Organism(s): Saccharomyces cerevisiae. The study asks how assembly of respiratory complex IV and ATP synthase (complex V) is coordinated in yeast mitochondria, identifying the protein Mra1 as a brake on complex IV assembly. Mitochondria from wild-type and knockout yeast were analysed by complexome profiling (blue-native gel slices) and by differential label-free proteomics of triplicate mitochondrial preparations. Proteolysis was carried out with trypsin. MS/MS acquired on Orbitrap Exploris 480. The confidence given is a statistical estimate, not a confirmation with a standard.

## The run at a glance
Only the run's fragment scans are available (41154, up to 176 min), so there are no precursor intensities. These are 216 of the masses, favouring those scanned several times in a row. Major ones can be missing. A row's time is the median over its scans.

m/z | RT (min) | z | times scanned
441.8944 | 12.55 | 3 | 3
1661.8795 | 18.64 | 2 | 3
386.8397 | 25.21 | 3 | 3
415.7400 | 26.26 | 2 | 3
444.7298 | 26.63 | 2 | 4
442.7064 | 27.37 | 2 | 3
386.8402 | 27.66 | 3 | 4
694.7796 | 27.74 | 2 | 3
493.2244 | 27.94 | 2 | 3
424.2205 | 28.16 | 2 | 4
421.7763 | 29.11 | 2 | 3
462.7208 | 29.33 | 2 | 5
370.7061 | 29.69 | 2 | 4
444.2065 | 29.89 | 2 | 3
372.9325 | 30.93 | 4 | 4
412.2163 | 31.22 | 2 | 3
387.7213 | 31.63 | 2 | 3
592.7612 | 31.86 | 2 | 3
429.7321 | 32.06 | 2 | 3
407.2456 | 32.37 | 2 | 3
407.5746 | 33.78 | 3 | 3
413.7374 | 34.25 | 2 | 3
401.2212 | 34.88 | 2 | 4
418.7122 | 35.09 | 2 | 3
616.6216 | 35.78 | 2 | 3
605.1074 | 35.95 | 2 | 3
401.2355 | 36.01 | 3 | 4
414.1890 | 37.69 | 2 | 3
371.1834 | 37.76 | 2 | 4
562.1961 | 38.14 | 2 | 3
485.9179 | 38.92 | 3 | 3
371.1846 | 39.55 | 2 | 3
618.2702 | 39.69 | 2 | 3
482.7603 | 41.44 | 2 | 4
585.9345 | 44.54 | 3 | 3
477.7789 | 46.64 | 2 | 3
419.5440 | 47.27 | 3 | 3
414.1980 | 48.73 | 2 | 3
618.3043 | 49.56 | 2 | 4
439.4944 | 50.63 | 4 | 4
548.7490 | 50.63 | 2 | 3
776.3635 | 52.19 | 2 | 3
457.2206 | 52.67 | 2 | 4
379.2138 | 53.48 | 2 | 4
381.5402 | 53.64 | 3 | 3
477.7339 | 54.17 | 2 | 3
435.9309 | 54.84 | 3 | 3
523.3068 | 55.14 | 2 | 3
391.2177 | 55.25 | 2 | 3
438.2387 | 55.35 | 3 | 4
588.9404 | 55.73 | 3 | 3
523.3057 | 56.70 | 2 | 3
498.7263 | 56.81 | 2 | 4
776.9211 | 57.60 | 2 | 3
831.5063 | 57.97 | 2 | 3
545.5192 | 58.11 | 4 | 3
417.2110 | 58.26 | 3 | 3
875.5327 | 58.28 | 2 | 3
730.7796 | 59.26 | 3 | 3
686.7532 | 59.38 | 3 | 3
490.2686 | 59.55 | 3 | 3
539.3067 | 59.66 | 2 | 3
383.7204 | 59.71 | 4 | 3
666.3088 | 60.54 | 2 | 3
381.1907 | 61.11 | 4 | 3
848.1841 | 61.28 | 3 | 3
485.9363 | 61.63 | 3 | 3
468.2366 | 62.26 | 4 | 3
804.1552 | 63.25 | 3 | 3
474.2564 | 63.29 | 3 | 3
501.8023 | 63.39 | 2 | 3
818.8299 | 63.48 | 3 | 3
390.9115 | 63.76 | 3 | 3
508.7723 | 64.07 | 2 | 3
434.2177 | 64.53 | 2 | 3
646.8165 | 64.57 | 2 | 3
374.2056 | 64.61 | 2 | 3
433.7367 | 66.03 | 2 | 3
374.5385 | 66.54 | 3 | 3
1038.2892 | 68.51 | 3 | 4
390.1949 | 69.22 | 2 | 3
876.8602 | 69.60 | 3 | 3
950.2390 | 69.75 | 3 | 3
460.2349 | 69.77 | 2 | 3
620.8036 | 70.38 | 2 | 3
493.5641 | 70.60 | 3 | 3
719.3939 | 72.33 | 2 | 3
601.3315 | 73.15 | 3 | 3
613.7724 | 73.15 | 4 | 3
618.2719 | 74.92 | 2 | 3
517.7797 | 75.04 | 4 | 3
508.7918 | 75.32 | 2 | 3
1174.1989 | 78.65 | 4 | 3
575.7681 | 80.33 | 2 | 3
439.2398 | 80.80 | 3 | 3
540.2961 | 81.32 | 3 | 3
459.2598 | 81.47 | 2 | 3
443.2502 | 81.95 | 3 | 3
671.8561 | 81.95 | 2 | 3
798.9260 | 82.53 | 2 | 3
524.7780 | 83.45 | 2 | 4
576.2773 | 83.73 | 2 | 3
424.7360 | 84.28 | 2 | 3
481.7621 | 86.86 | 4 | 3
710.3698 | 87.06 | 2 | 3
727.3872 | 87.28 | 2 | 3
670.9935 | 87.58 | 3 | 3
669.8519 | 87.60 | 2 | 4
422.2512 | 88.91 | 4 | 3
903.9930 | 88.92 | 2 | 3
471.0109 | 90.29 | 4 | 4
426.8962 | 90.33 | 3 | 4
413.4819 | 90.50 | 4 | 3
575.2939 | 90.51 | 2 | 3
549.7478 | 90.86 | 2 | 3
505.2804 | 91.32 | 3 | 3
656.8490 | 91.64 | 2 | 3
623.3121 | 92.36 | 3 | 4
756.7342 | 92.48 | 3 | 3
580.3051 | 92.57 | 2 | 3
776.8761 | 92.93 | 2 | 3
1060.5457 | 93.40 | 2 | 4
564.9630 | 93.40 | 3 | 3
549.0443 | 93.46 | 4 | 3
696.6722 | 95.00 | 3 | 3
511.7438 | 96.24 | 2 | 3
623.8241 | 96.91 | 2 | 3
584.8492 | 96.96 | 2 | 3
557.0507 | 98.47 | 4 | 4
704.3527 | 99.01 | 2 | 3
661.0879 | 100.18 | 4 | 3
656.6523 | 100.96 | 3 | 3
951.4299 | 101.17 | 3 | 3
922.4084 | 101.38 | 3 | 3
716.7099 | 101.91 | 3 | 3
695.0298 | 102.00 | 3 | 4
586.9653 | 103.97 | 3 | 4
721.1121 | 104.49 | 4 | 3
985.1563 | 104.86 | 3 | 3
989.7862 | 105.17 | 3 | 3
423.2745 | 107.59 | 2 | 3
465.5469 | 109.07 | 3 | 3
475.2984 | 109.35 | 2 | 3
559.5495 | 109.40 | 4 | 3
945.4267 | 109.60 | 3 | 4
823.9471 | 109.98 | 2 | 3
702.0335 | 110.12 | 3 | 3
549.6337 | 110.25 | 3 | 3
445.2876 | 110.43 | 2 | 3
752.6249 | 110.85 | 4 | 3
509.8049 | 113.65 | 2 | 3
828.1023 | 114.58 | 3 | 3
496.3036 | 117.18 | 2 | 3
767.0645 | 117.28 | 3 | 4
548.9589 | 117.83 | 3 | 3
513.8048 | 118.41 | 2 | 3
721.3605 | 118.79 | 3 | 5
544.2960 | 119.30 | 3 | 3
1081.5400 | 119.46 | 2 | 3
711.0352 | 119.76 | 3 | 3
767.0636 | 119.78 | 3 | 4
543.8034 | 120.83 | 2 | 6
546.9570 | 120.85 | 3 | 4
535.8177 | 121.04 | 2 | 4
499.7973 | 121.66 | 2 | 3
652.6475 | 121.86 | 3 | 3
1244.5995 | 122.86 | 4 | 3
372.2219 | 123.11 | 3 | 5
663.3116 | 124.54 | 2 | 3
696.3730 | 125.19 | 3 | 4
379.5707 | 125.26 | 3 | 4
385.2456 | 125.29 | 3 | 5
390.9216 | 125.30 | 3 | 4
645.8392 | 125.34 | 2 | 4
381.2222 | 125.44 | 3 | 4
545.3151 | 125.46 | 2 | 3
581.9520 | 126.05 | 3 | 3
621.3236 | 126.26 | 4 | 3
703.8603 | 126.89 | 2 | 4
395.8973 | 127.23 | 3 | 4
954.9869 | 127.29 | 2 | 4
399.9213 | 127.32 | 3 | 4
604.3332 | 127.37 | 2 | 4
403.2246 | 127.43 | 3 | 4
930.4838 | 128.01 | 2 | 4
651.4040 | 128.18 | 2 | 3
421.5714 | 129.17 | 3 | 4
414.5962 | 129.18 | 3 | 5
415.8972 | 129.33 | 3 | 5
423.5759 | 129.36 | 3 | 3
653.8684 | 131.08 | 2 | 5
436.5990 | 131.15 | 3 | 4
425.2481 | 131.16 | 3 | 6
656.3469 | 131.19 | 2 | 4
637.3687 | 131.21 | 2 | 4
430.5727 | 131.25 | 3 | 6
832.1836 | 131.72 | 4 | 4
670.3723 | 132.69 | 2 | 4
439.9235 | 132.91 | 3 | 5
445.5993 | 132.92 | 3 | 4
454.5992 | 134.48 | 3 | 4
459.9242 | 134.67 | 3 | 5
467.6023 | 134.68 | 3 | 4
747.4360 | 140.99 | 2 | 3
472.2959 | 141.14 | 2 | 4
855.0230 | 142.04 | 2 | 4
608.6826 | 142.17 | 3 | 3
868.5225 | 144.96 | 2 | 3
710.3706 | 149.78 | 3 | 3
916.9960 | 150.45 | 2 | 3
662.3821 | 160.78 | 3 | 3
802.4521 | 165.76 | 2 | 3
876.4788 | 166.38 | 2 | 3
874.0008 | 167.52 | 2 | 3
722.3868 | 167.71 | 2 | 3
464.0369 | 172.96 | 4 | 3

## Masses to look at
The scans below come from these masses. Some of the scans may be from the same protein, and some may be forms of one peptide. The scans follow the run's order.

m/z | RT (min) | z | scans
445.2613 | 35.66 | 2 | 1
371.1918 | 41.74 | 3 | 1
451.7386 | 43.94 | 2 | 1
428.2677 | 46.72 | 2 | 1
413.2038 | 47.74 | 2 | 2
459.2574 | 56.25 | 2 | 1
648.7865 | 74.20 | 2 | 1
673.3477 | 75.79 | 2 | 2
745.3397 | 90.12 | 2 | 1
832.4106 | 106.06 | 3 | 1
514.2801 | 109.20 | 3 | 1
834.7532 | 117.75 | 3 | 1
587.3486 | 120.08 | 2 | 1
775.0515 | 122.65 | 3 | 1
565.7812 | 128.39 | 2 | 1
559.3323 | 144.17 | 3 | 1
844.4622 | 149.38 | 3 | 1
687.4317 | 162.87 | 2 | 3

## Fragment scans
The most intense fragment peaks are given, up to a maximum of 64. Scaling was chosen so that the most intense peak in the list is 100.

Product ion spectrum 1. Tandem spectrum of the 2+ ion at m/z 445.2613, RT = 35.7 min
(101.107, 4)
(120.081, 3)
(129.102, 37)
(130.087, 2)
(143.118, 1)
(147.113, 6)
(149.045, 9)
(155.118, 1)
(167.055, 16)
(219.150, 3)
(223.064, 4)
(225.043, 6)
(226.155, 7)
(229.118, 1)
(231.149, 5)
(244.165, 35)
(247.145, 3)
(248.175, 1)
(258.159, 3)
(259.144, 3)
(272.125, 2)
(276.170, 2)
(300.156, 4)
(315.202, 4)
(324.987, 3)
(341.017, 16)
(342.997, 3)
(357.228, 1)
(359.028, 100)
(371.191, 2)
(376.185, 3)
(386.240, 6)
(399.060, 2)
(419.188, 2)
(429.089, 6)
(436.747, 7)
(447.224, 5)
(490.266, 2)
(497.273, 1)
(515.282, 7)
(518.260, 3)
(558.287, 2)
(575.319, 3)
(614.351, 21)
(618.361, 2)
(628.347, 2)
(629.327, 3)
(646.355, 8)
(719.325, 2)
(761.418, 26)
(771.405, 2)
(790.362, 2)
ID: KFVEAAPK, 99%
From: Large ribosomal subunit protein bL12m (MNP1, P53163)
Assigned peaks:
m/z 101.107: a1
m/z 120.081: Imm-F
m/z 129.102: y1-18
m/z 130.087: y1-17
m/z 147.113: y1
m/z 226.155: y2-18
m/z 244.165: y2
m/z 248.175: a2
m/z 258.159: b2-18
m/z 259.144: b2-17
m/z 272.125: internal-EAA
m/z 276.170: b2
m/z 300.156: internal-VEA
m/z 315.202: y3
m/z 357.228: b3-18
m/z 371.191: internal-VEAA
m/z 376.185: internal-FVE
m/z 386.240: y4
m/z 436.747: p-17^2
m/z 447.224: internal-FVEA
m/z 497.273: y5-18
m/z 515.282: y5
m/z 558.287: b5-17
m/z 575.319: b5
m/z 614.351: y6
m/z 618.361: a6
m/z 628.347: b6-18
m/z 629.327: b6-17
m/z 646.355: b6
m/z 761.418: y7

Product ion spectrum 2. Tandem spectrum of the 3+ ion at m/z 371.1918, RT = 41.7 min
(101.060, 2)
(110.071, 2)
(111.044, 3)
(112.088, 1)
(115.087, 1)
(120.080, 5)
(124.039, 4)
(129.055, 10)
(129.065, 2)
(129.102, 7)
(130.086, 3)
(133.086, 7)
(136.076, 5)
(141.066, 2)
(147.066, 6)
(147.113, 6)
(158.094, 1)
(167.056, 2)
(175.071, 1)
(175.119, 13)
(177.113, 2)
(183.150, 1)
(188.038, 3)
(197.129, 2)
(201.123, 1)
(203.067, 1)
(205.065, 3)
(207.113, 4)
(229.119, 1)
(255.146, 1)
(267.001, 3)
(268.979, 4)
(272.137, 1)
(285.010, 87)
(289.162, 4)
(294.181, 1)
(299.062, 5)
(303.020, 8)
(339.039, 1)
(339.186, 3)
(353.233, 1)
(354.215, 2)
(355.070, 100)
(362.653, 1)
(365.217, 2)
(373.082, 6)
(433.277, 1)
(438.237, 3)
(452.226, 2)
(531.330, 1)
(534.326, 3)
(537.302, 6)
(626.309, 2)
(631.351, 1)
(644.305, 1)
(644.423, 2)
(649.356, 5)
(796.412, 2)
ID: LDSFDTK(cam)TK, 40%
From: Large ribosomal subunit protein bL12m (MNP1, P53163), if the peptide is right
Assigned peaks:
m/z 120.080: Imm-F
m/z 129.102: y1-18
m/z 130.086: y1-17
m/z 147.113: y1
m/z 201.123: a2
m/z 229.119: b2
m/z 433.277: y3
m/z 534.326: y4
m/z 631.351: y5-18
m/z 649.356: y5
m/z 796.412: y6

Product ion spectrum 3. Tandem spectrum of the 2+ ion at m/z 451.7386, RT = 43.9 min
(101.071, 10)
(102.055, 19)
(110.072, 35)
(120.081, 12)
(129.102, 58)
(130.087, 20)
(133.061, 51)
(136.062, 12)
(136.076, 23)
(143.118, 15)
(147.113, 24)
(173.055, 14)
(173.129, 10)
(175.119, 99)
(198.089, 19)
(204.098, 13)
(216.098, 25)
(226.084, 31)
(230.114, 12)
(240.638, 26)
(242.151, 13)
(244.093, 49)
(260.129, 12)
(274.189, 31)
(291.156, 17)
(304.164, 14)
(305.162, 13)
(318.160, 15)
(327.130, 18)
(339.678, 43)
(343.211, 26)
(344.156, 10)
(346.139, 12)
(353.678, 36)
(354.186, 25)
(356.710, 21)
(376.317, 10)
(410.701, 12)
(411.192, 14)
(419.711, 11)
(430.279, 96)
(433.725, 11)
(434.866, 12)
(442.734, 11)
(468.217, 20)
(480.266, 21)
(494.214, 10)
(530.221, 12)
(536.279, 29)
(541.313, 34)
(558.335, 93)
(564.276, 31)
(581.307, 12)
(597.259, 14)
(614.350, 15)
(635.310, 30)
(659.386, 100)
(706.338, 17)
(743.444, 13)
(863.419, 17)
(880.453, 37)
ID: (fo)-GSATQGVVR, 85%
From: Glycerol-3-phosphate dehydrogenase, mitochondrial (GUT2, P32191)
Assigned peaks:
m/z 101.071: Imm-Q
m/z 173.055: b2
m/z 175.119: y1
m/z 216.098: a3
m/z 226.084: b3-18
m/z 230.114: internal-TQ
m/z 244.093: b3
m/z 274.189: y2
m/z 327.130: b4-18
m/z 356.710: y7-18^2
m/z 430.279: y4
m/z 442.734: p-18^2
m/z 530.221: b6
m/z 541.313: y5-17
m/z 558.335: y5
m/z 659.386: y6

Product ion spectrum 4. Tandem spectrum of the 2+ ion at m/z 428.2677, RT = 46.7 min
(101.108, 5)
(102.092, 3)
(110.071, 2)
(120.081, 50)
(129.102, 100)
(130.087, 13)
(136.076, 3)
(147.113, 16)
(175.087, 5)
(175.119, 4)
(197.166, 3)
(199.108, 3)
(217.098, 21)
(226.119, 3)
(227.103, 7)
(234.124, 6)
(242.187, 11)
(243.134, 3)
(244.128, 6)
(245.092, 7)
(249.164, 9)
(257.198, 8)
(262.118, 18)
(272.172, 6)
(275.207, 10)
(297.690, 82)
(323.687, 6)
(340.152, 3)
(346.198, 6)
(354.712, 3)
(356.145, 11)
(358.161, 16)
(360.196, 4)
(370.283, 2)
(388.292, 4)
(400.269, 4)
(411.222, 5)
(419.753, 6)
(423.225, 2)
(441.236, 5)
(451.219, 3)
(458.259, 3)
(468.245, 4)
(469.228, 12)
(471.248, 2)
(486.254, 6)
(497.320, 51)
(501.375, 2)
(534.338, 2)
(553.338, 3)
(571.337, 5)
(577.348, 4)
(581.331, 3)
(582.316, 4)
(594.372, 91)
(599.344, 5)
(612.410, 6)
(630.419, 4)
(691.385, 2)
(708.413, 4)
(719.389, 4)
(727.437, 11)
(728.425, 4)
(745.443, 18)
ID: KIKLED(-h2o)K, 90%
From: DNA topoisomerase 2 (TOP2, P06786)
Assigned peaks:
m/z 101.108: a1
m/z 129.102: y1-18
m/z 130.087: y1-17
m/z 147.113: y1
m/z 226.119: y2-18
m/z 227.103: y2-17
m/z 242.187: b2
m/z 244.128: y2
m/z 356.145: y3-17
m/z 370.283: b3
m/z 419.753: p-17^2
m/z 468.245: y4-18
m/z 469.228: y4-17
m/z 486.254: y4
m/z 612.410: b5
m/z 727.437: y6

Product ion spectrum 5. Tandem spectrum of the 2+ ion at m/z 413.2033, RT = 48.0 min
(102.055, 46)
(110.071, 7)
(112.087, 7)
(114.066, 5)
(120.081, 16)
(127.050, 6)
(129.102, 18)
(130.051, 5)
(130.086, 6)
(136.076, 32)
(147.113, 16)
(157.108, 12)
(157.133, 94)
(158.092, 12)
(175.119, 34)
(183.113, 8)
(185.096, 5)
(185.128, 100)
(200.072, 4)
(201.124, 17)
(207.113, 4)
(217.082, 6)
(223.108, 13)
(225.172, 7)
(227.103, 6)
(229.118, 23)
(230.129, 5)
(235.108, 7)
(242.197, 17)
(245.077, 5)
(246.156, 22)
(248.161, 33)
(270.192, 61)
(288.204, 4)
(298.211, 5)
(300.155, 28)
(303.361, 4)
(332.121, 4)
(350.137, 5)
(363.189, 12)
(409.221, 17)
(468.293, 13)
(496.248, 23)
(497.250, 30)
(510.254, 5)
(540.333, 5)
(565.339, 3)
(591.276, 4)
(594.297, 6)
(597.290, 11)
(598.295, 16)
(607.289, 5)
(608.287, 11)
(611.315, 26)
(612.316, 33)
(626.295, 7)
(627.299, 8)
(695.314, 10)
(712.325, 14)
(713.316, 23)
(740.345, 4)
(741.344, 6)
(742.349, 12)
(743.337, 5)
ID: LDSFDTK, 99%
From: Large ribosomal subunit protein bL12m (MNP1, P53163)
Assigned peaks:
m/z 120.081: Imm-F
m/z 129.102: y1-18
m/z 130.086: y1-17
m/z 147.113: y1
m/z 201.124: a2
m/z 229.118: b2
m/z 248.161: y2
m/z 363.189: y3
m/z 510.254: y4
m/z 597.290: y5
m/z 712.325: y6

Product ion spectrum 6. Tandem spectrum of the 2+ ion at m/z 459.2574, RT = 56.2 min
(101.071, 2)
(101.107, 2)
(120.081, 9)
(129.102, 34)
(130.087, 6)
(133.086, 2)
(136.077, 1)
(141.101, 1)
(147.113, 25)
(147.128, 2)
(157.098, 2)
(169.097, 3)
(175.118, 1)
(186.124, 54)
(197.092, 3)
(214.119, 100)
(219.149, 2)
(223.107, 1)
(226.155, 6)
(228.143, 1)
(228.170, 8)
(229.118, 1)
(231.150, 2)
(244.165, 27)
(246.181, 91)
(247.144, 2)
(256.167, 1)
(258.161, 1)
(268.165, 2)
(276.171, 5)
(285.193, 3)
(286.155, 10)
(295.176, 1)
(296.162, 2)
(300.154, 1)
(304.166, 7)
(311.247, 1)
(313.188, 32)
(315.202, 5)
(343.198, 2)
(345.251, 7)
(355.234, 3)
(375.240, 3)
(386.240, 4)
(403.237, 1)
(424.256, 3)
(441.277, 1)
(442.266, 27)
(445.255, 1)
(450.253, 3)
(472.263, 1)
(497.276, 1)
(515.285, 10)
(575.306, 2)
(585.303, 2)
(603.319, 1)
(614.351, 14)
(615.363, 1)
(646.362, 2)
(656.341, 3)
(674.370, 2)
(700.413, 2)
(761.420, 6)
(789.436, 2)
Relative to scan 1, the neutral mass is about 27.99 Da heavier. The peaks in common include that scan's y1, y2, y3, y4, y5, y6 and y7. Moved by the same mass: that scan's b2 to 304.166, b5 to 603.319.
ID: (fo)-KFVEAAPK, 55%; alternatively K(fo)FVEAAPK, 35%
These differ only in where the modification sits.
From: Large ribosomal subunit protein bL12m (MNP1, P53163)
Assigned peaks (first sequence):
m/z 101.107: Imm-K
m/z 120.081: Imm-F
m/z 129.102: a1
m/z 130.087: y1-17
m/z 147.113: y1
m/z 157.098: b1
m/z 226.155: y2-18
m/z 244.165: y2
m/z 276.171: a2
m/z 286.155: b2-18
m/z 300.154: internal-VEA
m/z 304.166: b2
m/z 315.202: y3
m/z 375.240: a3
m/z 386.240: y4
m/z 403.237: b3
m/z 450.253: p-18^2
m/z 497.276: y5-18
m/z 515.285: y5
m/z 585.303: b5-18
m/z 603.319: b5
m/z 614.351: y6
m/z 656.341: b6-18
m/z 761.420: y7

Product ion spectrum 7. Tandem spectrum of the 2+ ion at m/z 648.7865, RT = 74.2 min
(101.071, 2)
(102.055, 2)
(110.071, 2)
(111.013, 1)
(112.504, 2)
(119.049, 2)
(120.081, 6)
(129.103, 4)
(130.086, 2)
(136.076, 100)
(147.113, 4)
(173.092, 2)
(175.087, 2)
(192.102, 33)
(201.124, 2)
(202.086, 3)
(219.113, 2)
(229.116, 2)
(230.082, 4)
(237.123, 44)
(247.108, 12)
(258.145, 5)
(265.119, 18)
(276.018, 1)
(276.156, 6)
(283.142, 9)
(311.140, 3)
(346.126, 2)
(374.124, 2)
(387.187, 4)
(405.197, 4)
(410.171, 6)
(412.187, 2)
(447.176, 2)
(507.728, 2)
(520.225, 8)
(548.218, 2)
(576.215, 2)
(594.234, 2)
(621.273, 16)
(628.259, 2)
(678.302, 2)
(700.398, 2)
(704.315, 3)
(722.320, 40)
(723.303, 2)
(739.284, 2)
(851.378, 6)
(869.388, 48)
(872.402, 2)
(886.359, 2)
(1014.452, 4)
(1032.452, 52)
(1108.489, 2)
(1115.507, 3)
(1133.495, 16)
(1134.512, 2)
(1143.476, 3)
ID: YTYFTTDEEK, 99%
From: Mitochondrial pyruvate carrier 1 (MPC1, P53157)
Assigned peaks:
m/z 102.055: Imm-E
m/z 120.081: Imm-F
m/z 129.103: y1-18
m/z 130.086: y1-17
m/z 136.076: Imm-Y
m/z 147.113: y1
m/z 237.123: a2
m/z 247.108: b2-18
m/z 258.145: y2-18
m/z 265.119: b2
m/z 276.156: y2
m/z 311.140: y5^2
m/z 346.126: internal-TDE
m/z 387.187: y3-18
m/z 405.197: y3
m/z 410.171: b3-18
m/z 412.187: internal-TYF
m/z 507.728: y8-18^2
m/z 520.225: y4
m/z 621.273: y5
m/z 704.315: y6-18
m/z 722.320: y6
m/z 851.378: y7-18
m/z 869.388: y7
m/z 1032.452: y8
m/z 1133.495: y9

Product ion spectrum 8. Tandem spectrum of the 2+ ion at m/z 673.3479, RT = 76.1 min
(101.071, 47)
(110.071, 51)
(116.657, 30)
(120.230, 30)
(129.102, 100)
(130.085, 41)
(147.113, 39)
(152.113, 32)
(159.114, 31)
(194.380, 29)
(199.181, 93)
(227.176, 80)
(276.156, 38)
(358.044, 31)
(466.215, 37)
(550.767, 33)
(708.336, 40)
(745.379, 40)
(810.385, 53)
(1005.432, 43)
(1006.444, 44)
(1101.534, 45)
ID: unidentified

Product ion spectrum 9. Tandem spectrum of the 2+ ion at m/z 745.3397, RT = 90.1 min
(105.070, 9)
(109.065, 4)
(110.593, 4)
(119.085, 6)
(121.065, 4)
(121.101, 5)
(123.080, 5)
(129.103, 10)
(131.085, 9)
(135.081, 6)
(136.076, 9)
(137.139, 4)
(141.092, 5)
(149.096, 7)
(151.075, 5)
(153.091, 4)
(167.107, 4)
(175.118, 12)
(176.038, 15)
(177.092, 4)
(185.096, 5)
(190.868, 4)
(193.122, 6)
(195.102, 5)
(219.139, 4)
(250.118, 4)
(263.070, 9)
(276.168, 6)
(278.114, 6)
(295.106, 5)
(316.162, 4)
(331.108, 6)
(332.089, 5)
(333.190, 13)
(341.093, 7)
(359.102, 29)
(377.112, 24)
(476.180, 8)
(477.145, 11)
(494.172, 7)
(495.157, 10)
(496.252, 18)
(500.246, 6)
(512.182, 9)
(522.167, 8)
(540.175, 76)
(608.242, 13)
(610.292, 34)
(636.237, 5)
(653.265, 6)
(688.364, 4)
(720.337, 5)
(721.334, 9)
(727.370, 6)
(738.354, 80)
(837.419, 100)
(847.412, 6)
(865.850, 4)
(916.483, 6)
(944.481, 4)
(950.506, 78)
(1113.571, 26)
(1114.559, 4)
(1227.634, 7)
ID: (fo)-M(ox)SNYLVQNYGTR, 90%
From: Glycerol-3-phosphate dehydrogenase, mitochondrial (GUT2, P32191)
Assigned peaks:
m/z 136.076: Imm-Y
m/z 175.118: y1
m/z 176.038: b1
m/z 250.118: internal-NY-28
m/z 263.070: b2
m/z 276.168: y2
m/z 278.114: internal-NY
m/z 316.162: y3-17
m/z 333.190: y3
m/z 359.102: b3-18
m/z 377.112: b3
m/z 476.180: b4-64
m/z 496.252: y4
m/z 512.182: a4
m/z 522.167: b4-18
m/z 540.175: b4
m/z 610.292: y5
m/z 636.237: b5-17
m/z 653.265: b5
m/z 720.337: y6-18
m/z 721.334: y6-17
m/z 738.354: y6
m/z 837.419: y7
m/z 950.506: y8
m/z 1113.571: y9
m/z 1227.634: y10

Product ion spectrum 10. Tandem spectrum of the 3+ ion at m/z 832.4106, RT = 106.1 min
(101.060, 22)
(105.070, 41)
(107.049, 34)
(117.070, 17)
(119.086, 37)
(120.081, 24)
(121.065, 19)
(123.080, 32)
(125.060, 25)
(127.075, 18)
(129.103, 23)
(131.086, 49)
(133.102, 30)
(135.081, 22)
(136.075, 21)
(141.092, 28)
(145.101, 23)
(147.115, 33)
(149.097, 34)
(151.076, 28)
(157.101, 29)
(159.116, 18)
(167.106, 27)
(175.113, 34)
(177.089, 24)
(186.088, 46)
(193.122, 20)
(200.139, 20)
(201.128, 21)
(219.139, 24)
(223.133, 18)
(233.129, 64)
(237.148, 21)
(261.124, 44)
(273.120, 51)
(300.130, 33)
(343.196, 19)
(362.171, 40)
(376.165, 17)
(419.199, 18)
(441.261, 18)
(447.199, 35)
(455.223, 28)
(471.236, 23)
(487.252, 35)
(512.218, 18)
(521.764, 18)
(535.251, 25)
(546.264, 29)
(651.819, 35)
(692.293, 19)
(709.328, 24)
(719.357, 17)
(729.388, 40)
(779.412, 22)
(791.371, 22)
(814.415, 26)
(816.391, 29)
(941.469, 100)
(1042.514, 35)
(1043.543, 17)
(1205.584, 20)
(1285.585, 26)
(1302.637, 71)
ID: ANNFVYVSGQIPYTPDNKPVQGS, 99%
From: Protein MMF1, mitochondrial (MMF1, P40185)
Assigned peaks:
m/z 120.081: Imm-F
m/z 136.075: Imm-Y
m/z 186.088: b2
m/z 273.120: y3-18
m/z 300.130: b3
m/z 362.171: internal-PYT
m/z 447.199: b4
m/z 455.223: internal-PDNK
m/z 471.236: y9^2
m/z 487.252: y5
m/z 521.764: y10^2
m/z 546.264: b5
m/z 651.819: y12^2
m/z 709.328: b6
m/z 729.388: y7
m/z 791.371: b7-17
m/z 941.469: y9
m/z 1042.514: y10
m/z 1205.584: y11
m/z 1302.637: y12

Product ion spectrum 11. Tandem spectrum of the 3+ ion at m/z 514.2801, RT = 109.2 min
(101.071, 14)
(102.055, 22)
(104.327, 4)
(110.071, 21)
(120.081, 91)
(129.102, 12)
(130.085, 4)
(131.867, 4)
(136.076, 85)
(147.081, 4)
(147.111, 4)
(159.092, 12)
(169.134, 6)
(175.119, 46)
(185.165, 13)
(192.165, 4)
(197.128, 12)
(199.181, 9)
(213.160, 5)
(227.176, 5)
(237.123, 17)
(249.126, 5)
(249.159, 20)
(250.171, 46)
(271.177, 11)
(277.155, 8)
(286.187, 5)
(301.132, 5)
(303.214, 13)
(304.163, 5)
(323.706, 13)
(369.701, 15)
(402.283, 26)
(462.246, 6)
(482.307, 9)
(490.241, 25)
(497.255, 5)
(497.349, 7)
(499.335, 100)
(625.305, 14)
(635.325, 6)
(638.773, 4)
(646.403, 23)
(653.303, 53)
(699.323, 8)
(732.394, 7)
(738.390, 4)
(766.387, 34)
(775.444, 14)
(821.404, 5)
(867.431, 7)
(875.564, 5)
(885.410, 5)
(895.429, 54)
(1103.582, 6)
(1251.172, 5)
ID: (pyro)-ELQHYIEFPVKR, 75%
From: Glycerol-3-phosphate dehydrogenase, mitochondrial (GUT2, P32191), if the peptide is right
Assigned peaks:
m/z 101.071: Imm-Q
m/z 102.055: Imm-E
m/z 110.071: Imm-H
m/z 120.081: Imm-F
m/z 136.076: Imm-Y
m/z 175.119: y1
m/z 197.128: a2
m/z 249.159: internal-YI-28
m/z 250.171: y4^2
m/z 277.155: internal-YI
m/z 286.187: y2-17
m/z 301.132: internal-HY
m/z 303.214: y2
m/z 323.706: y5^2
m/z 402.283: y3
m/z 462.246: a4
m/z 482.307: y4-17
m/z 490.241: b4
m/z 499.335: y4
m/z 625.305: a5
m/z 646.403: y5
m/z 653.303: b5
m/z 738.390: a6
m/z 766.387: b6
m/z 775.444: y6
m/z 867.431: a7
m/z 895.429: b7

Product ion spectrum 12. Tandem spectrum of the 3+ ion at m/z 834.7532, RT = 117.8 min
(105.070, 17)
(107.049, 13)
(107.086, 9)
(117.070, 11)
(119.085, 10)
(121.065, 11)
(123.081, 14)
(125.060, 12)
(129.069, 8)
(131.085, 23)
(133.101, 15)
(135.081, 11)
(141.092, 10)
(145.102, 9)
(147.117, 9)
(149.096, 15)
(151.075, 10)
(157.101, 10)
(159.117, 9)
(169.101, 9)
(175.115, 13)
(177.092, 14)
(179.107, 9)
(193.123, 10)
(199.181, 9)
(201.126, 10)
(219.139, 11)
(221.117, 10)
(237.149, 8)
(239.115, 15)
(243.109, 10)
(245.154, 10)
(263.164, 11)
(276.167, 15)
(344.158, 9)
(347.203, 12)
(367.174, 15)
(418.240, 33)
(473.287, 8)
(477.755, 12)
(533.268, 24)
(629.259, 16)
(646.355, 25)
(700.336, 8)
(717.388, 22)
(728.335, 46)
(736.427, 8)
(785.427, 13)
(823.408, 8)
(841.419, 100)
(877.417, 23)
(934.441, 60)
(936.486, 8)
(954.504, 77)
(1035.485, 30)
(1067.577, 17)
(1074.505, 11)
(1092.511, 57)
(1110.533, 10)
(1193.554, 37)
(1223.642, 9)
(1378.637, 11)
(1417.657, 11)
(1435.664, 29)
ID: THQFDVLIIGGGATGTGC(cam)ALDAATR, 99%
From: Glycerol-3-phosphate dehydrogenase, mitochondrial (GUT2, P32191)
Assigned peaks:
m/z 239.115: b2
m/z 243.109: internal-GGGA
m/z 276.167: y2
m/z 347.203: y3
m/z 367.174: b3
m/z 418.240: y4
m/z 477.755: b8^2
m/z 533.268: y5
m/z 646.355: y6
m/z 700.336: a6
m/z 717.388: y7
m/z 728.335: b6
m/z 823.408: b7-18
m/z 841.419: b7
m/z 877.417: y8
m/z 934.441: y9
m/z 936.486: b8-18
m/z 954.504: b8
m/z 1035.485: y10
m/z 1067.577: b9
m/z 1074.505: y11-18
m/z 1092.511: y11
m/z 1193.554: y12
m/z 1378.637: y15
m/z 1417.657: y16-18
m/z 1435.664: y16

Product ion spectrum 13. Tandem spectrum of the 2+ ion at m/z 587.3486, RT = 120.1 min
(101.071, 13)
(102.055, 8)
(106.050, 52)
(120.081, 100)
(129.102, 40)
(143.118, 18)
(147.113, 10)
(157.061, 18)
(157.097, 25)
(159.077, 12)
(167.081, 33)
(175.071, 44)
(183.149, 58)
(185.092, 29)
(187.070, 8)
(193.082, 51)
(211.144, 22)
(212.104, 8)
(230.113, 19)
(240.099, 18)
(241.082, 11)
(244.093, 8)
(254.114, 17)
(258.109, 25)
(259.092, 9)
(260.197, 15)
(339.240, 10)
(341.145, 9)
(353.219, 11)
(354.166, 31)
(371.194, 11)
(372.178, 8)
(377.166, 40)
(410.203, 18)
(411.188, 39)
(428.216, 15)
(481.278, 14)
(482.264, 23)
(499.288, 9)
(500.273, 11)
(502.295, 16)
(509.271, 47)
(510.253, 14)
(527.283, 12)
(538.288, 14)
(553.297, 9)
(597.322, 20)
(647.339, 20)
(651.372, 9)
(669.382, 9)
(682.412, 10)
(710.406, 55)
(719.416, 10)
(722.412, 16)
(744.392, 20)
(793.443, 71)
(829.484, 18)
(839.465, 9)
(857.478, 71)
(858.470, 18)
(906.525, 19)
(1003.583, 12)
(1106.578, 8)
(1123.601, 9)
ID: GIPIAAIYDLK, 90%
From: Mitochondrial pyruvate carrier 1 (MPC1, P53157)
Assigned peaks:
m/z 129.102: y1-18
m/z 143.118: a2
m/z 147.113: y1
m/z 260.197: y2
m/z 502.295: y9^2
m/z 538.288: y4
m/z 651.372: y5
m/z 722.412: y6
m/z 793.443: y7
m/z 906.525: y8
m/z 1003.583: y9

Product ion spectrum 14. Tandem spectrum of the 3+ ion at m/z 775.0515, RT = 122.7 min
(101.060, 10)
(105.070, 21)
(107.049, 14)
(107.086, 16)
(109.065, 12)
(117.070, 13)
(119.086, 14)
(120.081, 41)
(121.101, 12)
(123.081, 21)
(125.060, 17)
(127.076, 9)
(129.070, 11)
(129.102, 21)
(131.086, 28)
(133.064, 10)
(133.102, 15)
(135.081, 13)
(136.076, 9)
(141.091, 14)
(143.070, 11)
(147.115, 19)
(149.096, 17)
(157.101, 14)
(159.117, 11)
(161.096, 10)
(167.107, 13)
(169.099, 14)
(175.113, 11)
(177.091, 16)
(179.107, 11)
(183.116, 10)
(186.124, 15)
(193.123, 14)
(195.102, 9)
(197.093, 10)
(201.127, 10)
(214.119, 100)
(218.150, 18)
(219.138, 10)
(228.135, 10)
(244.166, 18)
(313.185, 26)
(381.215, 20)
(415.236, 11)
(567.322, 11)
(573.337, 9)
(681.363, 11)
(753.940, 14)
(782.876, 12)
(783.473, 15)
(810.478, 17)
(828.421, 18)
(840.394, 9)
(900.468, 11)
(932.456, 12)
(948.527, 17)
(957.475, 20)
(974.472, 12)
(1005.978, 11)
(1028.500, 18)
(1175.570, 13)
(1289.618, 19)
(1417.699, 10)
ID: VNVFLADM(ox)KNFAEFNSVYAK, 99%
From: Protein MMF1, mitochondrial (MMF1, P40185)
Assigned peaks:
m/z 120.081: Imm-F
m/z 129.102: y1-18
m/z 136.076: Imm-Y
m/z 147.115: y1
m/z 186.124: a2
m/z 197.093: b2-17
m/z 201.127: y2-17
m/z 214.119: b2
m/z 218.150: y2
m/z 313.185: b3
m/z 381.215: y3
m/z 567.322: y5
m/z 573.337: b5
m/z 681.363: y6
m/z 782.876: y13^2
m/z 828.421: y7
m/z 840.394: y14^2
m/z 932.456: y16^2
m/z 957.475: y8
m/z 1005.978: y17^2
m/z 1028.500: y9
m/z 1175.570: y10
m/z 1289.618: y11
m/z 1417.699: y12

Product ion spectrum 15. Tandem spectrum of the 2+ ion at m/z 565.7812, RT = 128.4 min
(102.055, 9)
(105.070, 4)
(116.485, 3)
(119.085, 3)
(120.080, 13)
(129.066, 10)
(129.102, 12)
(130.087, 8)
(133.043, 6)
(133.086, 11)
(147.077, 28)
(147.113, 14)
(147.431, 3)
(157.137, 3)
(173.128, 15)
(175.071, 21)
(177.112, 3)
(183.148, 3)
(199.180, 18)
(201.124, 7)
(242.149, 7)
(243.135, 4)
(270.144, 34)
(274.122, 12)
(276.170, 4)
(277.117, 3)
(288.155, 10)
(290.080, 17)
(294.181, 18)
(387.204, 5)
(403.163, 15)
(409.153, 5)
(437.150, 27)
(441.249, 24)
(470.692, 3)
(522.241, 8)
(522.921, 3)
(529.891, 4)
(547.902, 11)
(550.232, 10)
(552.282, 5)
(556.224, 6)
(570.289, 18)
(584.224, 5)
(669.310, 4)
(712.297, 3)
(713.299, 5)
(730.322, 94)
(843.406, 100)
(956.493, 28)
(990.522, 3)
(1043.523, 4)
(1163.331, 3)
ID: SSIIC(cam)EFFK, 99%
From: Glycerol-3-phosphate dehydrogenase, mitochondrial (GUT2, P32191)
Assigned peaks:
m/z 102.055: Imm-E
m/z 120.080: Imm-F
m/z 129.102: y1-18
m/z 130.087: y1-17
m/z 133.043: Imm-C(cam)
m/z 147.077: a2
m/z 147.113: y1
m/z 173.128: internal-SI-28
m/z 175.071: b2
m/z 201.124: internal-SI
m/z 270.144: b3-18
m/z 274.122: internal-IC(cam)
m/z 276.170: y2-18
m/z 277.117: internal-EF
m/z 288.155: b3
m/z 290.080: internal-C(cam)E
m/z 294.181: y2
m/z 387.204: internal-IIC(cam)
m/z 403.163: internal-IC(cam)E
m/z 437.150: internal-C(cam)EF
m/z 441.249: y3
m/z 550.232: internal-IC(cam)EF
m/z 552.282: y4-18
m/z 570.289: y4
m/z 713.299: y5-17
m/z 730.322: y5
m/z 843.406: y6
m/z 956.493: y7
m/z 1043.523: y8

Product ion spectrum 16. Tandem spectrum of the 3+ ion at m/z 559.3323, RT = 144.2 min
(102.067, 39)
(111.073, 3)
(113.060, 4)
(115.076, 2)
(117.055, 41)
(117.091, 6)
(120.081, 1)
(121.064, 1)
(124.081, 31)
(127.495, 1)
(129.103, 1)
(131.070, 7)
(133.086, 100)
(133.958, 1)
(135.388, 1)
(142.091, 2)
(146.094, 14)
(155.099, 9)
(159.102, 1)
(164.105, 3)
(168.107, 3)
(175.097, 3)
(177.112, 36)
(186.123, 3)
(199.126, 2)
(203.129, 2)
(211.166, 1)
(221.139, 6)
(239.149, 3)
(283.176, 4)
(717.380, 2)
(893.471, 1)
ID: no reliable match

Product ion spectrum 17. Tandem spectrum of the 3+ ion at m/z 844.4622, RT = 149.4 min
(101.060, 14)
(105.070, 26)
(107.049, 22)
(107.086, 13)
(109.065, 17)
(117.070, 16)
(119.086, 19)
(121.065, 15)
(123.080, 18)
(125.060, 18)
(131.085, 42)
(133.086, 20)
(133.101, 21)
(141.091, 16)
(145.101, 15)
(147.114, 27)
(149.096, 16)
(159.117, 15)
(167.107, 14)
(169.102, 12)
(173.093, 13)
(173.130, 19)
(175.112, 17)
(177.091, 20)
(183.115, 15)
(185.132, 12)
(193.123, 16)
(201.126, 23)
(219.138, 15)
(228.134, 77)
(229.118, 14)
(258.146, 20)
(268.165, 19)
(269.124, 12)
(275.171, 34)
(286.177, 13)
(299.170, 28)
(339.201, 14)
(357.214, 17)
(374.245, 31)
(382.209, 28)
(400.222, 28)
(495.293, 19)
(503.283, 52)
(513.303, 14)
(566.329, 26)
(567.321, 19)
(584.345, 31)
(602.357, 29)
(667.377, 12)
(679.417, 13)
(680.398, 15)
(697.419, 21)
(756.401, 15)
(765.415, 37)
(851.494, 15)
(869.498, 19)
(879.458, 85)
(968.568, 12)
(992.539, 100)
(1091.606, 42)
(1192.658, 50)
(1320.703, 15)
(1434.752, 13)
ID: LNATLAITAVENGATVLNYVEVQK, 99%
From: Glycerol-3-phosphate dehydrogenase, mitochondrial (GUT2, P32191)
Assigned peaks:
m/z 147.114: y1
m/z 173.093: internal-AT
m/z 228.134: b2
m/z 229.118: internal-VE
m/z 258.146: y2-17
m/z 268.165: internal-ATL-18
m/z 275.171: y2
m/z 286.177: internal-ATL
m/z 299.170: b3
m/z 357.214: y3-17
m/z 374.245: y3
m/z 382.209: b4-18
m/z 400.222: b4
m/z 495.293: b5-18
m/z 503.283: y4
m/z 513.303: b5
m/z 566.329: b6-18
m/z 567.321: b6-17
m/z 584.345: b6
m/z 602.357: y5
m/z 679.417: b7-18
m/z 680.398: b7-17
m/z 697.419: b7
m/z 765.415: y6
m/z 851.494: b9-18
m/z 869.498: b9
m/z 879.458: y7
m/z 968.568: b10
m/z 992.539: y8
m/z 1091.606: y9
m/z 1192.658: y10
m/z 1320.703: y12
m/z 1434.752: y13

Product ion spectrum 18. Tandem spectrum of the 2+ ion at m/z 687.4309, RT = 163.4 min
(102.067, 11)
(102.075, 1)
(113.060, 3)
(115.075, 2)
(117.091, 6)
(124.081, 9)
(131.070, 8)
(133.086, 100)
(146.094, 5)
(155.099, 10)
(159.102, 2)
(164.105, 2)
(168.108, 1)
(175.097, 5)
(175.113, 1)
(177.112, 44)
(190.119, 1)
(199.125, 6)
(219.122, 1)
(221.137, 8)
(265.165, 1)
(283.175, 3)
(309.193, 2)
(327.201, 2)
ID: unassigned

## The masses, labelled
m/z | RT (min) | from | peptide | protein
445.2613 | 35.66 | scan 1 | KFVEAAPK | MNP1
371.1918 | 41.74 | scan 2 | LDSFDTK(cam)TK (only a guess) | MNP1, if the peptide is right
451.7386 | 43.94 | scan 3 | (fo)-GSATQGVVR | GUT2
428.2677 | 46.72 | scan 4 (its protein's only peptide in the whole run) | KIKLED(-h2o)K | TOP2 (rests on one peptide)
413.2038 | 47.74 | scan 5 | LDSFDTK | MNP1
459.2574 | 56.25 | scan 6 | (fo)-KFVEAAPK (site uncertain) | MNP1
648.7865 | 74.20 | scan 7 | YTYFTTDEEK | MPC1
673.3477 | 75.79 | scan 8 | unlabelled | -
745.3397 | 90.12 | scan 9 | (fo)-M(ox)SNYLVQNYGTR | GUT2
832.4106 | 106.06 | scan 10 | ANNFVYVSGQIPYTPDNKPVQGS | MMF1
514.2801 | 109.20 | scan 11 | (pyro)-ELQHYIEFPVKR (uncertain) | GUT2, if the peptide is right
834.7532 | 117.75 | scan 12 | THQFDVLIIGGGATGTGC(cam)ALDAATR | GUT2
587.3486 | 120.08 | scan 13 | GIPIAAIYDLK | MPC1
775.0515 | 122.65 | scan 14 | VNVFLADM(ox)KNFAEFNSVYAK | MMF1
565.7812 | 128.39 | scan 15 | SSIIC(cam)EFFK | GUT2
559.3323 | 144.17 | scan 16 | unlabelled | -
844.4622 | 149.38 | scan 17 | LNATLAITAVENGATVLNYVEVQK | GUT2
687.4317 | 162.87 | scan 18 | unlabelled | -

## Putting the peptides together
- Scans 1, 5 and 6: 2 peptides of Large ribosomal subunit protein bL12m (MNP1, P53163). These scans cover residues 131-137 and 159-166 of its 194 residues. Scan 2 may belong here too.
- Scans 3, 9, 12, 15 and 17: 5 peptides of Glycerol-3-phosphate dehydrogenase, mitochondrial (GUT2, P32191). These scans cover residues 65-89, 226-249, 435-443 and 519-539 of its 649 residues. Scan 11 may belong here too.
- Scans 7 and 13: 2 peptides of Mitochondrial pyruvate carrier 1 (MPC1, P53157). These scans cover residues 39-49 and 105-114 of its 130 residues.
- Scans 10 and 14: 2 peptides of Protein MMF1, mitochondrial (MMF1, P40185). These scans cover residues 42-64 and 93-112 of its 145 residues.